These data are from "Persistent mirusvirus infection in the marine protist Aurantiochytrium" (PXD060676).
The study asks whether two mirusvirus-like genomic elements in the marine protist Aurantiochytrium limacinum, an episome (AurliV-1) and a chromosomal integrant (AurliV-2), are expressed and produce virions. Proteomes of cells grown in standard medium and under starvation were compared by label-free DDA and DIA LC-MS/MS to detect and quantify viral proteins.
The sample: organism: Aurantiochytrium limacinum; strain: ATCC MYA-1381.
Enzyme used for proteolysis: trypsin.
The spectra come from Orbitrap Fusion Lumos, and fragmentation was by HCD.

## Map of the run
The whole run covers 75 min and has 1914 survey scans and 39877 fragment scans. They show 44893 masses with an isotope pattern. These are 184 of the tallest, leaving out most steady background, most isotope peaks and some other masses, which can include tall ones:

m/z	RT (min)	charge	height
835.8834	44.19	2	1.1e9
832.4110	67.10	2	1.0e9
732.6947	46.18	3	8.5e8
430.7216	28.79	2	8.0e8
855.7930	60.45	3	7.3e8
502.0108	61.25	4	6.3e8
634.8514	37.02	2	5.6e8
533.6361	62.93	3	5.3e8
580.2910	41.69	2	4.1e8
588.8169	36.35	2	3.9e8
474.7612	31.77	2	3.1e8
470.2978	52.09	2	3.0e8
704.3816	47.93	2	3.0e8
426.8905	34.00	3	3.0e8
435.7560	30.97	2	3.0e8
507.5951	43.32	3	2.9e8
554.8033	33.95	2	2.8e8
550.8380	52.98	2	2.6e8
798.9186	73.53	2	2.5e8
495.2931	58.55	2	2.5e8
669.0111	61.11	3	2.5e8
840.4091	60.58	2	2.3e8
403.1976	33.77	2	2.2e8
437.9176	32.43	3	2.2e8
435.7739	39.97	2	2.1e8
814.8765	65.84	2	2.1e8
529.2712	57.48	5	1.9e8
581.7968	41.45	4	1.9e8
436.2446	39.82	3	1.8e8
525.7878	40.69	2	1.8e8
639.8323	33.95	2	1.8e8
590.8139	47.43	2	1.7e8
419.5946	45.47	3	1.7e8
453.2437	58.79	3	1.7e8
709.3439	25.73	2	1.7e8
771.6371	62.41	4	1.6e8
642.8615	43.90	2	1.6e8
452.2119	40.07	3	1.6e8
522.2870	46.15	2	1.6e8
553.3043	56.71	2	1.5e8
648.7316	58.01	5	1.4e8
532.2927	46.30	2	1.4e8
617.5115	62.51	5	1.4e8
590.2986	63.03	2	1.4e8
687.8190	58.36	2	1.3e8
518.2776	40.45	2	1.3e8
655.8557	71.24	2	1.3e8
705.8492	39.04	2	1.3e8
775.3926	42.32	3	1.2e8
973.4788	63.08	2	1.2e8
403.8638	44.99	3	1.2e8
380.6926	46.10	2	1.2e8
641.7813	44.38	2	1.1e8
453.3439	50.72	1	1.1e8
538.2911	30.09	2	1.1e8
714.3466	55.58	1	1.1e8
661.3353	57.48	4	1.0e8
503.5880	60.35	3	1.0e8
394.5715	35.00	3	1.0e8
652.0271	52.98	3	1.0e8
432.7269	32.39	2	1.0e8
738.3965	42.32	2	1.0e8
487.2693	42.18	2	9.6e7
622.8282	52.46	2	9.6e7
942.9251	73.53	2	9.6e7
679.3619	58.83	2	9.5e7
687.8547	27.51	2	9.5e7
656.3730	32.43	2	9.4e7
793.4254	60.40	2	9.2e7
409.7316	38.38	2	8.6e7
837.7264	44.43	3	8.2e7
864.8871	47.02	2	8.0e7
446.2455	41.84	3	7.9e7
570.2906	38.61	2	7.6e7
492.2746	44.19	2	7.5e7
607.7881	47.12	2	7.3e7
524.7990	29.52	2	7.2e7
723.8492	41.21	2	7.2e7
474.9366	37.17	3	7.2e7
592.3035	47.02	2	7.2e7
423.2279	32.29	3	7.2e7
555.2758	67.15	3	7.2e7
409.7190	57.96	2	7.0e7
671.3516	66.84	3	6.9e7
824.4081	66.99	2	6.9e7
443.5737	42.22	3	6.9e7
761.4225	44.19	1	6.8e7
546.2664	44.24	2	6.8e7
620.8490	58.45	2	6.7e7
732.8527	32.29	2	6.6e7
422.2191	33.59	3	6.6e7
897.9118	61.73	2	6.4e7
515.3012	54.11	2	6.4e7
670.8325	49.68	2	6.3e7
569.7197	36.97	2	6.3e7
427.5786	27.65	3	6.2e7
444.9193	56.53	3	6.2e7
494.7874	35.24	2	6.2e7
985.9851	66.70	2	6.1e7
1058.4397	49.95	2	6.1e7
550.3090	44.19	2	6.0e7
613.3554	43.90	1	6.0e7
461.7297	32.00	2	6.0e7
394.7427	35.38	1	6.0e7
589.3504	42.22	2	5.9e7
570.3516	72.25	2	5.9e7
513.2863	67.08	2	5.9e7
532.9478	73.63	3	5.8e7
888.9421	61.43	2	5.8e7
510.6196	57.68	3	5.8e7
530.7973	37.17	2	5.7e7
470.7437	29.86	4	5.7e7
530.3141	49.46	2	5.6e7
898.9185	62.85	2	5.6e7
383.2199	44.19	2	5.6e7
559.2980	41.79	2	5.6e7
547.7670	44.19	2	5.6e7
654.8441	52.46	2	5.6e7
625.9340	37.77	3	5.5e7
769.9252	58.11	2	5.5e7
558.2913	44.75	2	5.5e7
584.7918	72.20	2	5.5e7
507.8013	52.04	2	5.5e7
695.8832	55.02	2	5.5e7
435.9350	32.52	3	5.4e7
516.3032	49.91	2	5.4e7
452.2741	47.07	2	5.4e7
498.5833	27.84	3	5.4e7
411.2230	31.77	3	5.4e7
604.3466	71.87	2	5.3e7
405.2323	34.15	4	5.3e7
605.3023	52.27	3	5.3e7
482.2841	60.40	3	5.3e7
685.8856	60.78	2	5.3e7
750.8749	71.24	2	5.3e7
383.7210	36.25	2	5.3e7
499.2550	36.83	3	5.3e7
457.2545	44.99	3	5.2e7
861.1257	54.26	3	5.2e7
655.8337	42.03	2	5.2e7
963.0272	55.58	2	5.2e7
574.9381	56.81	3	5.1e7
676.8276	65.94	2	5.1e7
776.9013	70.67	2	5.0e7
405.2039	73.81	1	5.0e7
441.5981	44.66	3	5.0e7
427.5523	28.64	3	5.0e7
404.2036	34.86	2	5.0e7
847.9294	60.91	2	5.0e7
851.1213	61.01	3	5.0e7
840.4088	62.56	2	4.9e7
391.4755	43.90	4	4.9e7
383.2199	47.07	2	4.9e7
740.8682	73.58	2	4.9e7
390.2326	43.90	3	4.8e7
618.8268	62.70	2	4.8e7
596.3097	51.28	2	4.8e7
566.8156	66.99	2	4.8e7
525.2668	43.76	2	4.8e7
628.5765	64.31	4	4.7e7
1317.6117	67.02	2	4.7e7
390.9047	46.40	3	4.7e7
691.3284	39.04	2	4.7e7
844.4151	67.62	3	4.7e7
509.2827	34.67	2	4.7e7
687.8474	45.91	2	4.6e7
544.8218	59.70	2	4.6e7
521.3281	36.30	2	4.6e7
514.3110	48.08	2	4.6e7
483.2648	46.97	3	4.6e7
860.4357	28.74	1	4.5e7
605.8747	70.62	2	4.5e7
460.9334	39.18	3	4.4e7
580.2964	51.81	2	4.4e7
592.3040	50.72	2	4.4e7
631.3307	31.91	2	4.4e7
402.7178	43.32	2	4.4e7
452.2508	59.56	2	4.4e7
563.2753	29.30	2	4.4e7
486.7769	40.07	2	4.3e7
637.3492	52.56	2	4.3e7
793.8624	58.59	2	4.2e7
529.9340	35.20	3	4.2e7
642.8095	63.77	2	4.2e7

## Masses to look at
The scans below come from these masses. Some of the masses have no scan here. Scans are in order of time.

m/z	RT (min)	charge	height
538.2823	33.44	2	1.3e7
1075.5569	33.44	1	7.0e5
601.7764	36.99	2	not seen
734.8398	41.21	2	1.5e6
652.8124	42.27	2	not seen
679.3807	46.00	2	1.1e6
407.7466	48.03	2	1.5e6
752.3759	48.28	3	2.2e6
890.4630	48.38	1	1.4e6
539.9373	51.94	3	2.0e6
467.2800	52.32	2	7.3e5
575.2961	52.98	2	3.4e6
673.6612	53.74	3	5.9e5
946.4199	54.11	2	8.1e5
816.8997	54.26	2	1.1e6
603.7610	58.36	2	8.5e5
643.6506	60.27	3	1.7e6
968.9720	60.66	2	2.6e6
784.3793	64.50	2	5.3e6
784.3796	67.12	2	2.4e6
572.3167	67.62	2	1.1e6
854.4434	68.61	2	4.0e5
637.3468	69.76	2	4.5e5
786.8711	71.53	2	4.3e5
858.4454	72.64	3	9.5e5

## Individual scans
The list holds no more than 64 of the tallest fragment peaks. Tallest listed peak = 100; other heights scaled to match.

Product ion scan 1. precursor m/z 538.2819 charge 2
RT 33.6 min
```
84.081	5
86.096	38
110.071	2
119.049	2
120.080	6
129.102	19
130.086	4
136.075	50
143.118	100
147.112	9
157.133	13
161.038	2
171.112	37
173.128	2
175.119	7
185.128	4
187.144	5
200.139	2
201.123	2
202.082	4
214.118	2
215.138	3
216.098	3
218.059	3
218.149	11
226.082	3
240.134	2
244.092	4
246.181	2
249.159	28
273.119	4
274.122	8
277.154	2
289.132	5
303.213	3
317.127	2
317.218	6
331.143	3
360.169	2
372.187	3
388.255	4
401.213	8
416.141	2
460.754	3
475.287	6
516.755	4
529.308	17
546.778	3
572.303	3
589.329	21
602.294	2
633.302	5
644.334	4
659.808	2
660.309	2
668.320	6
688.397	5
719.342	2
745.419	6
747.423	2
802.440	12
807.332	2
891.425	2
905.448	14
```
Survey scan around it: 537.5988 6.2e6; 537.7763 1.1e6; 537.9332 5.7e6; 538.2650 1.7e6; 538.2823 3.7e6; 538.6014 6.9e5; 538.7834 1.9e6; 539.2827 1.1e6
Top candidate: GLCGGVNSAVAK
Conf.: 99%
Marked peaks:
84.081,immonium K-17
86.096,immonium L/I
129.102,y(1)-18
130.086,y(1)-17
143.118,a(2)
147.112,y(1)
161.038,int(CG)
171.112,b(2)
200.139,y(2)-18
201.123,y(2)-17
202.082,int(NS)
214.118,int(VN)
218.059,int(CGG)
218.149,y(2)
273.119,int(NSA)
274.122,b(3)
317.127,int(CGGV)
317.218,y(3)
331.143,b(4)
372.187,int(VNSA)
388.255,y(4)
475.287,y(5)
572.303,y(6)-17
589.329,y(6)
688.397,y(7)
745.419,y(8)
802.440,y(9)
905.448,y(10)

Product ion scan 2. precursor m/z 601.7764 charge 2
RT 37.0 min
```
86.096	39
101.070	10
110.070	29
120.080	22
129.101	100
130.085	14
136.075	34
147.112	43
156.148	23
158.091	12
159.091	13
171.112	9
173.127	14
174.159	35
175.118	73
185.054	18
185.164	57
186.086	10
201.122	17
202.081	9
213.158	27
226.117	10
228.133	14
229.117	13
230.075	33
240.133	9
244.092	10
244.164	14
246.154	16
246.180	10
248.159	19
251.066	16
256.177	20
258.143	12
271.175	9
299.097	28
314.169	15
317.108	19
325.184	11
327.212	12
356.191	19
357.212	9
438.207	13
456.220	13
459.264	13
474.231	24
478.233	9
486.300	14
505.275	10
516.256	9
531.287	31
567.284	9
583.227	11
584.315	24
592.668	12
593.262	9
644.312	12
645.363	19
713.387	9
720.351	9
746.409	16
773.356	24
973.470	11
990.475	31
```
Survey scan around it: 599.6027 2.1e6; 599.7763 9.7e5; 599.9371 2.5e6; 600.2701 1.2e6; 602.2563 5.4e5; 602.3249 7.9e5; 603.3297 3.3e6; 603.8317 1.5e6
Top candidate: DNSLEQHMTK
Conf.: 99%
Marked peaks:
86.096,immonium L/I
101.070,immonium Q
110.070,immonium H
129.101,y(1)-18
130.085,y(1)-17
147.112,y(1)
202.081,a(2)
230.075,b(2)
248.159,y(2)
299.097,b(3)-18
317.108,b(3)
478.233,y(8)-18^2
516.256,y(4)
593.262,precursor-17^2
644.312,y(5)
773.356,y(6)
973.470,y(8)

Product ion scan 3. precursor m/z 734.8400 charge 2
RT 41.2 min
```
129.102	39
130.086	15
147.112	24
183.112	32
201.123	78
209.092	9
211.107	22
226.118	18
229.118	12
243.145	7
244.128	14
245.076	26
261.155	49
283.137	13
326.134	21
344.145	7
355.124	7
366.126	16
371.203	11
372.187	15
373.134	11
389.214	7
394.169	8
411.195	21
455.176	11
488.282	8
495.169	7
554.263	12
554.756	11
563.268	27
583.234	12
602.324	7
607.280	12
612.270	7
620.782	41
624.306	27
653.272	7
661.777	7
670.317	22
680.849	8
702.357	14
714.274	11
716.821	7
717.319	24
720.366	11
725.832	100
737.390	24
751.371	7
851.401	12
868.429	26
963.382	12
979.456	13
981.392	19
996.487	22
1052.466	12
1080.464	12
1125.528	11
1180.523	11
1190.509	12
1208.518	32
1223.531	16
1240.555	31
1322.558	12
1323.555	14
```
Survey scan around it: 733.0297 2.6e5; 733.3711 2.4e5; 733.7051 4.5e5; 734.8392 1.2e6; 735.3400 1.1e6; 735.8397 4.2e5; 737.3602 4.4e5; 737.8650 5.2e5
Top candidate: none found

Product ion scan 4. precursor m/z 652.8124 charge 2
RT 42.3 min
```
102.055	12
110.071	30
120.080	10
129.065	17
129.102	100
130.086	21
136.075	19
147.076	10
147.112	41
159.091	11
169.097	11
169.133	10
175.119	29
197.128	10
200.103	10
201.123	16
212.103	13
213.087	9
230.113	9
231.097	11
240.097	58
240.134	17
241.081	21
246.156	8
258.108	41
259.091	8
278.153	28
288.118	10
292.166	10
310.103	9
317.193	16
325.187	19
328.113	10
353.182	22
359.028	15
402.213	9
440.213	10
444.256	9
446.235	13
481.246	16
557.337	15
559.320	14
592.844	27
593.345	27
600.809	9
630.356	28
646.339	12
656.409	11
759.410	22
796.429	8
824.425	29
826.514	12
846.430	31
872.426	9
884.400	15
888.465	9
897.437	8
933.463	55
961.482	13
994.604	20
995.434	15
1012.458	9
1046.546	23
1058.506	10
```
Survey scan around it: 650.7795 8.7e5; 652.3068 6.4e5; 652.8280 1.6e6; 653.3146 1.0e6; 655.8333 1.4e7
Top candidate: KYQGAFMAEMK picked at isotope +1
Conf.: 99%
Marked peaks:
102.055,immonium E
120.080,immonium F
129.102,y(1)-18
130.086,y(1)-17
136.075,immonium Y
147.112,y(1)
278.153,y(2)
292.166,b(2)
402.213,b(3)-18
440.213,b(8)-18^2
884.400,y(8)
995.434,y(9)-17
1012.458,y(9)

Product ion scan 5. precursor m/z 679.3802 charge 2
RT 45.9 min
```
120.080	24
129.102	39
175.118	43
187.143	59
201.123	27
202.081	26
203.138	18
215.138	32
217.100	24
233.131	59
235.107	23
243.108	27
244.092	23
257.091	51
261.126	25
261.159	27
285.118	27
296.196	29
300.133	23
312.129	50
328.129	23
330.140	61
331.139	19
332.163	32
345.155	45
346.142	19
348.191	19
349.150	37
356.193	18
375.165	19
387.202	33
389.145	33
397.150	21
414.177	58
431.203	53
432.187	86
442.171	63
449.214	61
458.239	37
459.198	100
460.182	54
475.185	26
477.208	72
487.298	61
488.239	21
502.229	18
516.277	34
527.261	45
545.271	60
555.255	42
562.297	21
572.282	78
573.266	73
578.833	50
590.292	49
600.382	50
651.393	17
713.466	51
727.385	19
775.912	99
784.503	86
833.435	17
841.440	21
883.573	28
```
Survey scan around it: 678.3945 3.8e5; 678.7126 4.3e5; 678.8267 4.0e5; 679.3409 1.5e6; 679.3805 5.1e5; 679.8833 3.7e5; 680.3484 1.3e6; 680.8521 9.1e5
Top candidate: LCEEVAILPSKR
Conf.: 98%
Marked peaks:
175.118,y(1)
217.100,b(2)
328.129,b(3)-18
346.142,b(3)
475.185,b(4)
487.298,y(4)
600.382,y(5)
713.466,y(6)
784.503,y(7)
883.573,y(8)

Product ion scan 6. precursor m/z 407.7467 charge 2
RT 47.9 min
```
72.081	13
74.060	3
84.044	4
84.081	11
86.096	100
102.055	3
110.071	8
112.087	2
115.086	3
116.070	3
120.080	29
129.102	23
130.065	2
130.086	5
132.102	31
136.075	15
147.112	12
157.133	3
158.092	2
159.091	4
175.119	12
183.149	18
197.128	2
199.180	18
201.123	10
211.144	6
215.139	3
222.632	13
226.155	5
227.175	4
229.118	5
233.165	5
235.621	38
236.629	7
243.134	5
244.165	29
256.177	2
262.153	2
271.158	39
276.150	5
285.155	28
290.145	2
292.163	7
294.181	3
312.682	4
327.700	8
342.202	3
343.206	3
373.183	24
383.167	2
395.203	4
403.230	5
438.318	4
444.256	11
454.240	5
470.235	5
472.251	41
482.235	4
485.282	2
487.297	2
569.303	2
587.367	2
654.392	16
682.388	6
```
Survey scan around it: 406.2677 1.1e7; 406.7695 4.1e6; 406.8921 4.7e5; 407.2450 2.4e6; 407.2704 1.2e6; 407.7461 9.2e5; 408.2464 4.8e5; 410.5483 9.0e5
Top candidate: TDRVPIL picked at isotope +1
Conf.: 70%
Marked peaks:
72.081,immonium V
74.060,a(1)
86.096,immonium L/I
112.087,immonium R-17
132.102,y(1)
227.175,y(2)-18
236.629,b(4)^2
276.150,b(5)-18^2
285.155,b(5)^2
373.183,b(3)
444.256,a(4)
454.240,b(4)-18
472.251,b(4)
569.303,b(5)
654.392,a(6)
682.388,b(6)

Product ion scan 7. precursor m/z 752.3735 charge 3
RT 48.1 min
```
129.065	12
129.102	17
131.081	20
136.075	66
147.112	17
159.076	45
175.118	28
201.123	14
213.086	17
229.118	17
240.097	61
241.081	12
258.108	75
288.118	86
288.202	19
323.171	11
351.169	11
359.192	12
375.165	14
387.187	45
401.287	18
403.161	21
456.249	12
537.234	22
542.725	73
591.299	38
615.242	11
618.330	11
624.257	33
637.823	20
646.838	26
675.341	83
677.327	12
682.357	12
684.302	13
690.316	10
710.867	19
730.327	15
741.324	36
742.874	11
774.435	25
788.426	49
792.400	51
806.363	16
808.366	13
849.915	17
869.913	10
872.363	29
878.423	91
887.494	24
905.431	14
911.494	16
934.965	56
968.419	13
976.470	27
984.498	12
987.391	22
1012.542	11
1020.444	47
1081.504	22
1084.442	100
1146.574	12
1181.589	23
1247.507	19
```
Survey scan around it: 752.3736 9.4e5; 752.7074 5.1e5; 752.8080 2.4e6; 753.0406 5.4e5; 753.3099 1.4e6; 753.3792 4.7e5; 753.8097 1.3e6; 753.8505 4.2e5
Top candidate: SAEVIGDYGAGPNHVLPTSGSAR
Conf.: 99%
Marked peaks:
129.065,int(GA)
131.081,a(2)
136.075,immonium Y
159.076,b(2)
175.118,y(1)
201.123,int(EV-28)
229.118,int(EV)
288.118,b(3)
359.192,a(4)
387.187,b(4)
618.330,y(12)^2
646.838,y(13)^2
675.341,y(7)
682.357,y(14)^2
710.867,y(15)^2
788.426,y(8)
792.400,y(16)^2
849.915,y(17)^2
869.913,y(18)-17^2
878.423,y(18)^2
887.494,y(9)
934.965,y(19)^2
984.498,y(20)^2

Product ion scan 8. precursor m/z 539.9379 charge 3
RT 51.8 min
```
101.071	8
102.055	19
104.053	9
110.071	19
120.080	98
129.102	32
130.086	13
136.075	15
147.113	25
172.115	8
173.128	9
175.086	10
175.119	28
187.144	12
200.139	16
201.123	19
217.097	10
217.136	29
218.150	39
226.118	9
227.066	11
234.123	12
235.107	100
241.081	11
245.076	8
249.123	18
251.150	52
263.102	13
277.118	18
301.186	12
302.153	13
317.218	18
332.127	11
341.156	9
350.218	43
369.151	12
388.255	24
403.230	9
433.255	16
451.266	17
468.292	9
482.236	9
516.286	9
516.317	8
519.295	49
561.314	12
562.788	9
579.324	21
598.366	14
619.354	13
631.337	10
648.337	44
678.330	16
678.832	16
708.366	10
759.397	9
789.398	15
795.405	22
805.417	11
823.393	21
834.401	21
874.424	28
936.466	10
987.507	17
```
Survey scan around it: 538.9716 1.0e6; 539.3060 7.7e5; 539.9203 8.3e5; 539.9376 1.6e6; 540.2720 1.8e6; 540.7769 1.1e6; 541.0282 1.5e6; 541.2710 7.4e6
Top candidate: IHVTQEDFEMAVAK
Conf.: 99%
Marked peaks:
101.071,immonium Q
102.055,immonium E
104.053,immonium M
110.071,immonium H
120.080,immonium F
129.102,y(1)-18
130.086,y(1)-17
147.113,y(1)
200.139,y(2)-18
201.123,y(2)-17
218.150,y(2)
227.066,int(ED-18)
235.107,int(DF-28)
245.076,int(ED)
249.123,int(FE-28)
251.150,b(2)
263.102,int(DF)
277.118,int(FE)
302.153,int(MAV)
317.218,y(3)
332.127,int(EMA)
350.218,b(3)
388.255,y(4)
433.255,b(4)-18
451.266,b(4)
519.295,y(5)
561.314,b(5)-18
579.324,b(5)
648.337,y(6)
708.366,b(6)
795.405,y(7)
823.393,b(7)

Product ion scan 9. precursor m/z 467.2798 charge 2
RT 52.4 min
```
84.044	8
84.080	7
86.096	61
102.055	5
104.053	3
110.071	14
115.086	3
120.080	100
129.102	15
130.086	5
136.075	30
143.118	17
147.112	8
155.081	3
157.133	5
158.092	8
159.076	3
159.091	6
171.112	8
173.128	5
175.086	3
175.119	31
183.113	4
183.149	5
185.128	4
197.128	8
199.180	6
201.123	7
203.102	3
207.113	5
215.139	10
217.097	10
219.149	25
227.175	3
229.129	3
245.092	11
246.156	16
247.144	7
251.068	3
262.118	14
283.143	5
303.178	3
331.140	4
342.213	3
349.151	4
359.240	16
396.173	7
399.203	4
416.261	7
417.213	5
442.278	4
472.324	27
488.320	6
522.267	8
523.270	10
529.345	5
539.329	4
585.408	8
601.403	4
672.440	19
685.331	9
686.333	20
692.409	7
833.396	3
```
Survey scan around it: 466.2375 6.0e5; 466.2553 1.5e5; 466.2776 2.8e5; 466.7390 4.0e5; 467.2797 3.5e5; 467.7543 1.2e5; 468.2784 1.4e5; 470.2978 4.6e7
Top candidate: FNSLILAR
Conf.: 99%
Marked peaks:
86.096,immonium L/I
120.080,immonium F
157.133,int(LA-28)
158.092,y(1)-17
173.128,int(SL-28)
175.119,y(1)
183.113,int(SL-18)
185.128,int(LA)
199.180,int(LI-28)
201.123,int(SL)
227.175,int(LI)
229.129,y(2)-17
245.092,b(2)-17
246.156,y(2)
262.118,b(2)
331.140,b(3)-18
342.213,y(3)-17
349.151,b(3)
359.240,y(3)
472.324,y(4)
585.408,y(5)
672.440,y(6)

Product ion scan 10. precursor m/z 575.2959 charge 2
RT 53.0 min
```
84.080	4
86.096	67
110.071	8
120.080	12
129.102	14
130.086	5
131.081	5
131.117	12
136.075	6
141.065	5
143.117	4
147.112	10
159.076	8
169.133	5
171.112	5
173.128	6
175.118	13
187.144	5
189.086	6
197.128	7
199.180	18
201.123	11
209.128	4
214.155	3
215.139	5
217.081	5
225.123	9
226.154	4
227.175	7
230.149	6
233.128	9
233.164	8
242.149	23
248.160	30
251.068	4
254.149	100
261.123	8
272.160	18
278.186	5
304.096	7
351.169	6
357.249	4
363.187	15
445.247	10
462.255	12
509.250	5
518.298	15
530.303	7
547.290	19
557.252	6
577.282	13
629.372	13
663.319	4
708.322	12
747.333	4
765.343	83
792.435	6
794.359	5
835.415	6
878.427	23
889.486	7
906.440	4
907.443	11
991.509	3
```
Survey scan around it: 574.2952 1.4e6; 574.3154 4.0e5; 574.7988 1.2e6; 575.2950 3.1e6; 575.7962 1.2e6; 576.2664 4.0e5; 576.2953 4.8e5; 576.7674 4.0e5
Top candidate: no peptide assigned

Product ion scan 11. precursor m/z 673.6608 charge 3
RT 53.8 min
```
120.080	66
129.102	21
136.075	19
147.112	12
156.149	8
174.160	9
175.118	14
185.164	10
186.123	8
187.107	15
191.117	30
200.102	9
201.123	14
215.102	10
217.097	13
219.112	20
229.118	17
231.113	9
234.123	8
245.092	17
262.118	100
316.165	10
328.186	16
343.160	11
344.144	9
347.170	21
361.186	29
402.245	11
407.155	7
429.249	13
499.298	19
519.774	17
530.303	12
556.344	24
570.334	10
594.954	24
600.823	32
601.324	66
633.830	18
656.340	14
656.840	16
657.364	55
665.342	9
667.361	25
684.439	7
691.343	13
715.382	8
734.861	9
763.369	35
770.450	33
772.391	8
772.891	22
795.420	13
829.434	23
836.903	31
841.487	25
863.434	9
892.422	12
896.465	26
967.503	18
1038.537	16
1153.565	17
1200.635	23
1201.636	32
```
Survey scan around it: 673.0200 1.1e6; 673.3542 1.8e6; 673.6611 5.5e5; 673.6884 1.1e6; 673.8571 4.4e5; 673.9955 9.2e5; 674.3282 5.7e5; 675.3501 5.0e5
Top candidate: FAQFGSDLDAATQHQLNR
Conf.: 99%
Marked peaks:
120.080,immonium F
175.118,y(1)
191.117,a(2)
219.112,b(2)
344.144,int(DLD)
347.170,b(3)
402.245,y(3)
407.155,int(FGSD)
519.774,y(9)^2
530.303,y(4)
633.830,y(11)^2
667.361,y(5)
691.343,y(12)^2
734.861,y(13)^2
763.369,y(14)^2
795.420,y(6)
836.903,y(15)^2
892.422,y(16)-17^2
896.465,y(7)
967.503,y(8)
1038.537,y(9)
1153.565,y(10)

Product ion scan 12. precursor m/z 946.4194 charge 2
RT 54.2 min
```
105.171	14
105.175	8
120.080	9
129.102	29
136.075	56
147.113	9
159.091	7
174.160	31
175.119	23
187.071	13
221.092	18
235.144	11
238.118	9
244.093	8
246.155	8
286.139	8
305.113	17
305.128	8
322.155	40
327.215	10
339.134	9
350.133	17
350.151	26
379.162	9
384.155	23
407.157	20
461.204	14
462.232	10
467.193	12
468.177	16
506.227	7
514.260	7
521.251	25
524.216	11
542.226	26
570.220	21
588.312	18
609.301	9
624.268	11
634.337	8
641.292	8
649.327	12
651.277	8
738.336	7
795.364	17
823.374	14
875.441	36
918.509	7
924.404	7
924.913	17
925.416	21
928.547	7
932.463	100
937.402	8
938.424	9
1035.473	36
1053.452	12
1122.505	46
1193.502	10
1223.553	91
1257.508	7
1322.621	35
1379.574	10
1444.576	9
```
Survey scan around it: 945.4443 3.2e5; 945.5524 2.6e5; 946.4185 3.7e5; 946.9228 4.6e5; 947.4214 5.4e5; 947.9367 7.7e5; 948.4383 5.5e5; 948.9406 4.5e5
Top candidate: no peptide assigned

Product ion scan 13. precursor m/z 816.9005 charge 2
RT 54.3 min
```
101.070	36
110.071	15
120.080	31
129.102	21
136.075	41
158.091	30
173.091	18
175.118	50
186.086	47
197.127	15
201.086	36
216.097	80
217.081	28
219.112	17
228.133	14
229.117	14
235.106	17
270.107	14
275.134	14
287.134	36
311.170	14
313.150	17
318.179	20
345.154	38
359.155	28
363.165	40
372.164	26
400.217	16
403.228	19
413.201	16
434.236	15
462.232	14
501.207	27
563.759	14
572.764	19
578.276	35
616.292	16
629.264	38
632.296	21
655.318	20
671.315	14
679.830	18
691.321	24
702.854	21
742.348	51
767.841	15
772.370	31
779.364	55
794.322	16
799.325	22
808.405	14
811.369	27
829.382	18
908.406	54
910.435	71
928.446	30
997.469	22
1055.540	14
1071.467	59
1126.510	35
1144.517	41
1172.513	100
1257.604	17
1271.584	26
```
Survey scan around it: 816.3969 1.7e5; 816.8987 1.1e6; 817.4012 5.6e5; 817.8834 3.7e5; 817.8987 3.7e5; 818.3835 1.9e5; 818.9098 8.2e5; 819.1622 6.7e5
Top candidate: AYHEQLSVSEITNAA
Conf.: 99%
Marked peaks:
101.070,immonium Q
110.071,immonium H
136.075,immonium Y
235.106,b(2)
275.134,y(3)
287.134,int(TNA)
359.155,y(4)-17
372.164,b(3)
400.217,int(ITNA)
501.207,b(4)
563.759,b(10)-18^2
572.764,b(10)^2
629.264,b(5)
671.315,b(12)-17^2
679.830,b(12)^2
742.348,b(6)
772.370,b(14)^2
811.369,b(7)-18
829.382,b(7)
910.435,b(8)-18
928.446,b(8)
997.469,b(9)-18
1126.510,b(10)-18
1144.517,b(10)
1257.604,b(11)

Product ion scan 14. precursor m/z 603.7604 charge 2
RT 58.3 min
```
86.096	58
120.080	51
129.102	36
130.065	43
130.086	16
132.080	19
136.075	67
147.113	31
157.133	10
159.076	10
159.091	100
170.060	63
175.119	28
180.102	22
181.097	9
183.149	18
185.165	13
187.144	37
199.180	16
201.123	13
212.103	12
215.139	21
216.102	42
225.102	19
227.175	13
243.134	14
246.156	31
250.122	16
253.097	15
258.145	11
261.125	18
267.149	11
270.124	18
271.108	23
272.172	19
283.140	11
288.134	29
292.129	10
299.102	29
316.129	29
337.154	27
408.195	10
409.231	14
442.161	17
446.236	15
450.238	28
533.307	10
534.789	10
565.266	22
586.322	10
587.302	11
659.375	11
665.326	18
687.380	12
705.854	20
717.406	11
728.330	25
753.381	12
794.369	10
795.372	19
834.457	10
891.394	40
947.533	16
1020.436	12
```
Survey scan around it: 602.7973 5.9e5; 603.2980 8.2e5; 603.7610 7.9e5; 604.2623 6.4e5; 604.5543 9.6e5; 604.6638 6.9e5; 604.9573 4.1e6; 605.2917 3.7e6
Top candidate: WEYYDLSCK
Conf.: 99%
Marked peaks:
86.096,immonium L/I
129.102,y(1)-18
130.086,y(1)-17
136.075,immonium Y
147.113,y(1)
159.091,immonium W
250.122,y(2)
288.134,a(2)
316.129,b(2)
337.154,y(3)
442.161,int(YYD)
450.238,y(4)
565.266,y(5)
728.330,y(6)
891.394,y(7)
1020.436,y(8)

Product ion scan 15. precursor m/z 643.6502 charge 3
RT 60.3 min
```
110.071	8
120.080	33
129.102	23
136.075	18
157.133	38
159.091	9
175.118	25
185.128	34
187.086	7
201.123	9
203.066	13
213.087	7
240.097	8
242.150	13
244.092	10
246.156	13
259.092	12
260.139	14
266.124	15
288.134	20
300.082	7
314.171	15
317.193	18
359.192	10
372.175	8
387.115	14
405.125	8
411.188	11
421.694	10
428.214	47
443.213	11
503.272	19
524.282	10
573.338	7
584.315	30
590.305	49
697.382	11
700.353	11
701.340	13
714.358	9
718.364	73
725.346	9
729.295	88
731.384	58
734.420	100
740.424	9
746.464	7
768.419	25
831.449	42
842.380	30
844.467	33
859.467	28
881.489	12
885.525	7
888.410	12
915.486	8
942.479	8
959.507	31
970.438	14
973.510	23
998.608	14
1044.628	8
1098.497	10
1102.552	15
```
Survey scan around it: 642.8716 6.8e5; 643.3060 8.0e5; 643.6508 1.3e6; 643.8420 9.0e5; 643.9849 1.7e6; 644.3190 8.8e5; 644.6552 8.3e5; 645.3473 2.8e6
Top candidate: HQFSGGDLQQLQAWASR
Conf.: 99%
Marked peaks:
110.071,immonium H
120.080,immonium F
159.091,immonium W
175.118,y(1)
260.139,y(4)^2
266.124,b(2)
421.694,b(8)^2
590.305,y(5)
700.353,y(6)-18
701.340,y(6)-17
718.364,y(6)
729.295,b(7)
831.449,y(7)
842.380,b(8)
942.479,y(8)-17
959.507,y(8)
970.438,b(9)
1098.497,b(10)

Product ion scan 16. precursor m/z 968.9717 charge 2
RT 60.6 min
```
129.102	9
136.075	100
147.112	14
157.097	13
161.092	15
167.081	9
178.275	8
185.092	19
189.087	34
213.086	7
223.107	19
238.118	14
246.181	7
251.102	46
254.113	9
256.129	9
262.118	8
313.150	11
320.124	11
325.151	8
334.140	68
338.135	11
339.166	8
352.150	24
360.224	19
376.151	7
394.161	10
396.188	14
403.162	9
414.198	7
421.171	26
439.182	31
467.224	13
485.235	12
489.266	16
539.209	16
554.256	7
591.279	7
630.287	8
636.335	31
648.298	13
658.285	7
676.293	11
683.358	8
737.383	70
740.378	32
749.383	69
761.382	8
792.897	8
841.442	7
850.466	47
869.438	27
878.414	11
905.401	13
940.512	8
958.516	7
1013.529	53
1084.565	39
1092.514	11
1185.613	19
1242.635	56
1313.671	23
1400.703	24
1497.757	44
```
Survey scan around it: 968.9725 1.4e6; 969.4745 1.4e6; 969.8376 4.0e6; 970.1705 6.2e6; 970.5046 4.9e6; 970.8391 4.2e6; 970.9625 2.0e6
Top candidate: TSYSPSAGTAYITFENVK picked at isotope +1
Conf.: 99%
Marked peaks:
129.102,y(1)-18
136.075,immonium Y
147.112,y(1)
157.097,int(SP-28)
161.092,a(2)
167.081,int(SP-18)
185.092,int(SP)
189.087,b(2)
223.107,int(SY-28)
238.118,int(PSA-18)
246.181,y(2)
251.102,int(SY)
256.129,int(PSA)
313.150,int(PSAG)
320.124,int(SYS-18)
334.140,b(3)-18
338.135,int(SYS)
352.150,b(3)
360.224,y(3)
414.198,int(PSAGT)
421.171,b(4)-18
439.182,b(4)
485.235,int(PSAGTA)
489.266,y(4)
636.335,y(5)
676.293,b(7)-18
737.383,y(6)
740.378,y(14)-18^2
749.383,y(14)^2
792.897,y(15)^2
850.466,y(7)
905.401,b(10)-18
1013.529,y(8)
1084.565,y(9)
1185.613,y(10)
1242.635,y(11)
1313.671,y(12)
1400.703,y(13)
1497.757,y(14)

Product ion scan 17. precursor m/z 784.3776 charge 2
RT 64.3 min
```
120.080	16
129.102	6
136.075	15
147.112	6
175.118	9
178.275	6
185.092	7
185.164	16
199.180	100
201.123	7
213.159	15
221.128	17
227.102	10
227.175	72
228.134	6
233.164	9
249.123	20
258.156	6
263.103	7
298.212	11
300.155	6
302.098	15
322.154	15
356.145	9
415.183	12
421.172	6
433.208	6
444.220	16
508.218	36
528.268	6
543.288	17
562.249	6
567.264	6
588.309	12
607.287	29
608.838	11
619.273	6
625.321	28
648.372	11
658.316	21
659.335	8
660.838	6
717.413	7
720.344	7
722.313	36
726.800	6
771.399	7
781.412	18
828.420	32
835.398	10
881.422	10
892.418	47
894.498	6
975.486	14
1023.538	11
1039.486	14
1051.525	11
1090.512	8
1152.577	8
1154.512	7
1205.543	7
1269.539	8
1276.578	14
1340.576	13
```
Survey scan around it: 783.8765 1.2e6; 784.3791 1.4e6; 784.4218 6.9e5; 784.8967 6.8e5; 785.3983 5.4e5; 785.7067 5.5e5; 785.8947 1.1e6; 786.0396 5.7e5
Top candidate: ILADDFGLDVGEM[Oxidation]R picked at isotope +1
Conf.: 99%
Marked peaks:
120.080,immonium F
175.118,y(1)
199.180,a(2)
227.175,b(2)
258.156,y(2)-64
263.103,int(DF)
298.212,b(3)
300.155,int(LAD)
302.098,int(ADD)
322.154,y(2)
415.183,int(LADD)
433.208,int(DFGL)
444.220,y(4)-64
508.218,y(4)
528.268,b(5)
543.288,y(5)-64
607.287,y(5)
658.316,y(6)-64
722.313,y(6)
771.399,y(7)-64
828.420,y(8)-64
835.398,y(7)
892.418,y(8)
975.486,y(9)-64
1039.486,y(9)
1090.512,y(10)-64
1154.512,y(10)
1205.543,y(11)-64
1269.539,y(11)
1276.578,y(12)-64
1340.576,y(12)

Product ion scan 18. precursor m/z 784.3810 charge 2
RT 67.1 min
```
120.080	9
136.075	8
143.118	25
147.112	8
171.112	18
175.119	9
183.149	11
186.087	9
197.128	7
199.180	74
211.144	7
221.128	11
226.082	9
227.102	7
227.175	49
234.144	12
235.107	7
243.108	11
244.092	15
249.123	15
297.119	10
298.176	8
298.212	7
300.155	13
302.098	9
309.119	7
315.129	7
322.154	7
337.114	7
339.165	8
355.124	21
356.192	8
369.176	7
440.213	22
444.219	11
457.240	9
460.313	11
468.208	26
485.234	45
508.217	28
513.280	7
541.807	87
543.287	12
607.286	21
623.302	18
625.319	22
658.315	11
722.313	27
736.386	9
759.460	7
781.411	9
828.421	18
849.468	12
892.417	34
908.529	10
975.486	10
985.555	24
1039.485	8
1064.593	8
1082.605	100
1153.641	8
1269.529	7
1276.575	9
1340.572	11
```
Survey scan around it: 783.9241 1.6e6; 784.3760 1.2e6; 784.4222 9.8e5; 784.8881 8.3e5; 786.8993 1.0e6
Top candidate: ILADDFGLDVGEM[Oxidation]R picked at isotope +1
Conf.: 99%
Marked peaks:
120.080,immonium F
175.119,y(1)
199.180,a(2)
227.175,b(2)
298.212,b(3)
300.155,int(LAD)
302.098,int(ADD)
322.154,y(2)
444.219,y(4)-64
508.217,y(4)
543.287,y(5)-64
607.286,y(5)
658.315,y(6)-64
722.313,y(6)
828.421,y(8)-64
892.417,y(8)
975.486,y(9)-64
1039.485,y(9)
1269.529,y(11)
1276.575,y(12)-64
1340.572,y(12)

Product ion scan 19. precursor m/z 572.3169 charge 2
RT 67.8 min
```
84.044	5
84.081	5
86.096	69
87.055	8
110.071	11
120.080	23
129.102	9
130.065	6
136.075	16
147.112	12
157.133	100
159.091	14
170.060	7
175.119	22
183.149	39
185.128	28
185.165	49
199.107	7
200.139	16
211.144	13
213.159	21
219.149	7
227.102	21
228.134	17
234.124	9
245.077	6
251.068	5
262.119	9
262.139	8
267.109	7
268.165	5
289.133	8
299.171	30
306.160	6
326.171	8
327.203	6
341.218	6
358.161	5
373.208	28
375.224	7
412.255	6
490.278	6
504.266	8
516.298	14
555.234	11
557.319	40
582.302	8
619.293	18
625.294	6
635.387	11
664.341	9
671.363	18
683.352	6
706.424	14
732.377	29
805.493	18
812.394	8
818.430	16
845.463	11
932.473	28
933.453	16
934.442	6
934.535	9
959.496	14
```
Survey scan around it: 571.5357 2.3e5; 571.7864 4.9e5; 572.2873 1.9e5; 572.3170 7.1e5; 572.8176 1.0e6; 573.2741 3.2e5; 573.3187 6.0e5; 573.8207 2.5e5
Top candidate: AINLLDELDK
Conf.: 99%
Marked peaks:
84.044,immonium E-18
84.081,immonium K-17
86.096,immonium L/I
87.055,immonium N
129.102,y(1)-18
147.112,y(1)
157.133,a(2)
185.128,b(2)
262.139,y(2)
299.171,b(3)
341.218,int(INL)
358.161,int(LDE)
375.224,y(3)
412.255,b(4)
504.266,y(4)
619.293,y(5)
732.377,y(6)
845.463,y(7)
959.496,y(8)

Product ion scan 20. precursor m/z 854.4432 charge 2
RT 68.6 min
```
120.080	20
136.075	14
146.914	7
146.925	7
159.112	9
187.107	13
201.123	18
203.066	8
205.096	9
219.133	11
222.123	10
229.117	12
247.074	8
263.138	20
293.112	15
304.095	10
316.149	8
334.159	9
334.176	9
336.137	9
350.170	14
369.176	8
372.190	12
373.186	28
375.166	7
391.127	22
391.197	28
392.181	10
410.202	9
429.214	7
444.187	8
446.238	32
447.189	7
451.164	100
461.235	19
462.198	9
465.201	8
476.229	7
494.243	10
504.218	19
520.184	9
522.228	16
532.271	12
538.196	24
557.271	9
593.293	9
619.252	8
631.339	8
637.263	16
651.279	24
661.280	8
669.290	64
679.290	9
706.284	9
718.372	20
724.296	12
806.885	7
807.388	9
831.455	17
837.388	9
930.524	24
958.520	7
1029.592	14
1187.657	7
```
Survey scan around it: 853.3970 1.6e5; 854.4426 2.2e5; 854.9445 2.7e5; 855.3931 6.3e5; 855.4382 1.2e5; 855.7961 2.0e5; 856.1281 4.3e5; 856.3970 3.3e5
Top candidate: no peptide assigned

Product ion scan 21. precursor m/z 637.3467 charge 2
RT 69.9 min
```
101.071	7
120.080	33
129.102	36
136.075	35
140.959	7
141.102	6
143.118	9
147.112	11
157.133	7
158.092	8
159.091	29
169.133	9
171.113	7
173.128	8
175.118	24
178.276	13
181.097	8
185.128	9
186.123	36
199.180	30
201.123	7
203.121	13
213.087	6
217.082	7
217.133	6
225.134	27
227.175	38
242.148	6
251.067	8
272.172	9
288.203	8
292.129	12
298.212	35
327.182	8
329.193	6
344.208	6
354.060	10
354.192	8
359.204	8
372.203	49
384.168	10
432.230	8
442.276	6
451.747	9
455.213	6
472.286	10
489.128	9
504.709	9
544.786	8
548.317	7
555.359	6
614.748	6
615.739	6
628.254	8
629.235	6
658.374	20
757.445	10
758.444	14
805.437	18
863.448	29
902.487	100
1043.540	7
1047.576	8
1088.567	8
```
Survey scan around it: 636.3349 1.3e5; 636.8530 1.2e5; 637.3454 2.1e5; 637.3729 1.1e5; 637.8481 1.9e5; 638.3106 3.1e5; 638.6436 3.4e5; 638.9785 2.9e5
Top candidate: GKWPFWISPR
Conf.: 50%
Not ruled out: GKWPFWLSPR (50%)
I/L variants: identical fragment masses.
Marked peaks (first sequence):
120.080,immonium F
158.092,y(1)-17
159.091,immonium W
173.128,int(IS-28)
175.118,y(1)
186.123,b(2)
201.123,int(IS)
272.172,y(2)
344.208,a(3)
354.192,b(3)-18
359.204,y(3)
372.203,b(3)
451.747,y(7)^2
472.286,y(4)
544.786,y(8)^2
805.437,y(6)
902.487,y(7)
1088.567,y(8)

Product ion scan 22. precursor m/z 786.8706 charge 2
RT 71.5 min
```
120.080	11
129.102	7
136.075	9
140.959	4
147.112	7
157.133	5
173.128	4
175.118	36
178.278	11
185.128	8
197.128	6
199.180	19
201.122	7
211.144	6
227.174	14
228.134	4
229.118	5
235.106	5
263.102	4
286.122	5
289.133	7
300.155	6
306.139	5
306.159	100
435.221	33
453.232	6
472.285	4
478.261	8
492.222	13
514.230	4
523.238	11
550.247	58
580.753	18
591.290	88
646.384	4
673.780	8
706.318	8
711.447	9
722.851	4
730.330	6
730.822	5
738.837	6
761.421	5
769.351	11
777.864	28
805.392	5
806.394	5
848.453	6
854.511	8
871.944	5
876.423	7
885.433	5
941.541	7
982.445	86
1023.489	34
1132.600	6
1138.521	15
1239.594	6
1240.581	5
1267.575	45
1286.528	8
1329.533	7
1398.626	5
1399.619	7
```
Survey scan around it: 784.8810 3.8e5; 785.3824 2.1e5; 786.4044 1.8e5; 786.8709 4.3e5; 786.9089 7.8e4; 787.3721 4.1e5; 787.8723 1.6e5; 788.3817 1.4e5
Top candidate: ILADDFGLDVGEMR with a sodium ion in place of a proton (+21.982 Da); the site is not settled
Conf.: 90%
Marked peaks:
120.080,immonium F
157.133,int(LA-28)
175.118,y(1)
185.128,int(LA)
199.180,a(2)
201.122,int(LD-28)
227.174,b(2)
229.118,int(LD)
235.106,int(DF-28)
263.102,int(DF)
289.133,y(2)-17
306.159,y(2)
435.221,b(4)
492.222,y(4)
550.247,b(5)
591.290,y(5)
673.780,y(12)^2
706.318,y(6)
730.330,y(13)^2
777.864,precursor-18^2
876.423,y(8)
982.445,b(9)
1023.489,y(9)
1267.575,b(12)
1329.533,y(12)-17
1398.626,b(13)
1399.619,b(13) isotope

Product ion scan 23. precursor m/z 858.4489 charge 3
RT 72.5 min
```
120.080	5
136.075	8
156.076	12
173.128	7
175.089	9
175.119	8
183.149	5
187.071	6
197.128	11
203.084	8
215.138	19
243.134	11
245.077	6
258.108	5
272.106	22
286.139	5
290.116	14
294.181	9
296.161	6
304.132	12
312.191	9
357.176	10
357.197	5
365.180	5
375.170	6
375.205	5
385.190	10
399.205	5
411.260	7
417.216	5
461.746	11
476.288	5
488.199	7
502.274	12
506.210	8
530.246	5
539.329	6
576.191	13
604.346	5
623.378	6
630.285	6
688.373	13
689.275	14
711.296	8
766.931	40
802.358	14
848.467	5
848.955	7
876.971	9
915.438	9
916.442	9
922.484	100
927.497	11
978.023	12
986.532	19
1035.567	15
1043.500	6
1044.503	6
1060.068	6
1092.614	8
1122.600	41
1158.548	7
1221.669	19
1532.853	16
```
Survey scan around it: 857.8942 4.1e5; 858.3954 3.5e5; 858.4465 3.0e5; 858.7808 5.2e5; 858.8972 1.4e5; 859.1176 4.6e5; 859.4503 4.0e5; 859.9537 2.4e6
Top candidate: MASISLQVGYP[Oxidation]TLASLPHSVGNGVR picked at isotope +3
Conf.: 85%
Marked peaks:
136.075,immonium Y
175.089,a(2)
175.119,y(1)
203.084,b(2)
272.106,b(3)-18
290.116,b(3)
385.190,b(4)-18
461.746,y(9)^2
502.274,y(5)
688.373,y(7)
922.484,y(9)
1035.567,y(10)
1122.600,y(11)

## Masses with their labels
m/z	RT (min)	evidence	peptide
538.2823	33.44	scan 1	GLCGGVNSAVAK
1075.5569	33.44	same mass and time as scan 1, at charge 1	GLCGGVNSAVAK
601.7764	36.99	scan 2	DNSLEQHMTK
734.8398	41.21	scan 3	unlabelled
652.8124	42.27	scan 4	KYQGAFMAEMK picked at isotope +1
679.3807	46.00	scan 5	LCEEVAILPSKR
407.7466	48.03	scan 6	TDRVPIL picked at isotope +1 (uncertain)
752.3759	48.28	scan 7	SAEVIGDYGAGPNHVLPTSGSAR
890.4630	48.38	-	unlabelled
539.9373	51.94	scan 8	IHVTQEDFEMAVAK
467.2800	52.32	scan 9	FNSLILAR
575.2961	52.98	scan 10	unlabelled
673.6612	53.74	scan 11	FAQFGSDLDAATQHQLNR
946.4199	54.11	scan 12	unlabelled
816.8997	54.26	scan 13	AYHEQLSVSEITNAA
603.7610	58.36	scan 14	WEYYDLSCK
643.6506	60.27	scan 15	HQFSGGDLQQLQAWASR
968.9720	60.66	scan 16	TSYSPSAGTAYITFENVK picked at isotope +1
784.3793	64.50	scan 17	ILADDFGLDVGEM[Oxidation]R picked at isotope +1
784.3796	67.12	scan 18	ILADDFGLDVGEM[Oxidation]R picked at isotope +1
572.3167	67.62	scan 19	AINLLDELDK
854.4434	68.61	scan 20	unlabelled
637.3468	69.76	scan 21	GKWPFWISPR (I or L uncertain)
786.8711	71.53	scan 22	ILADDFGLDVGEMR and a sodium ion in place of a proton (+21.982 Da), position not fixed by the fragments
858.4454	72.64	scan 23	MASISLQVGYP[Oxidation]TLASLPHSVGNGVR picked at isotope +3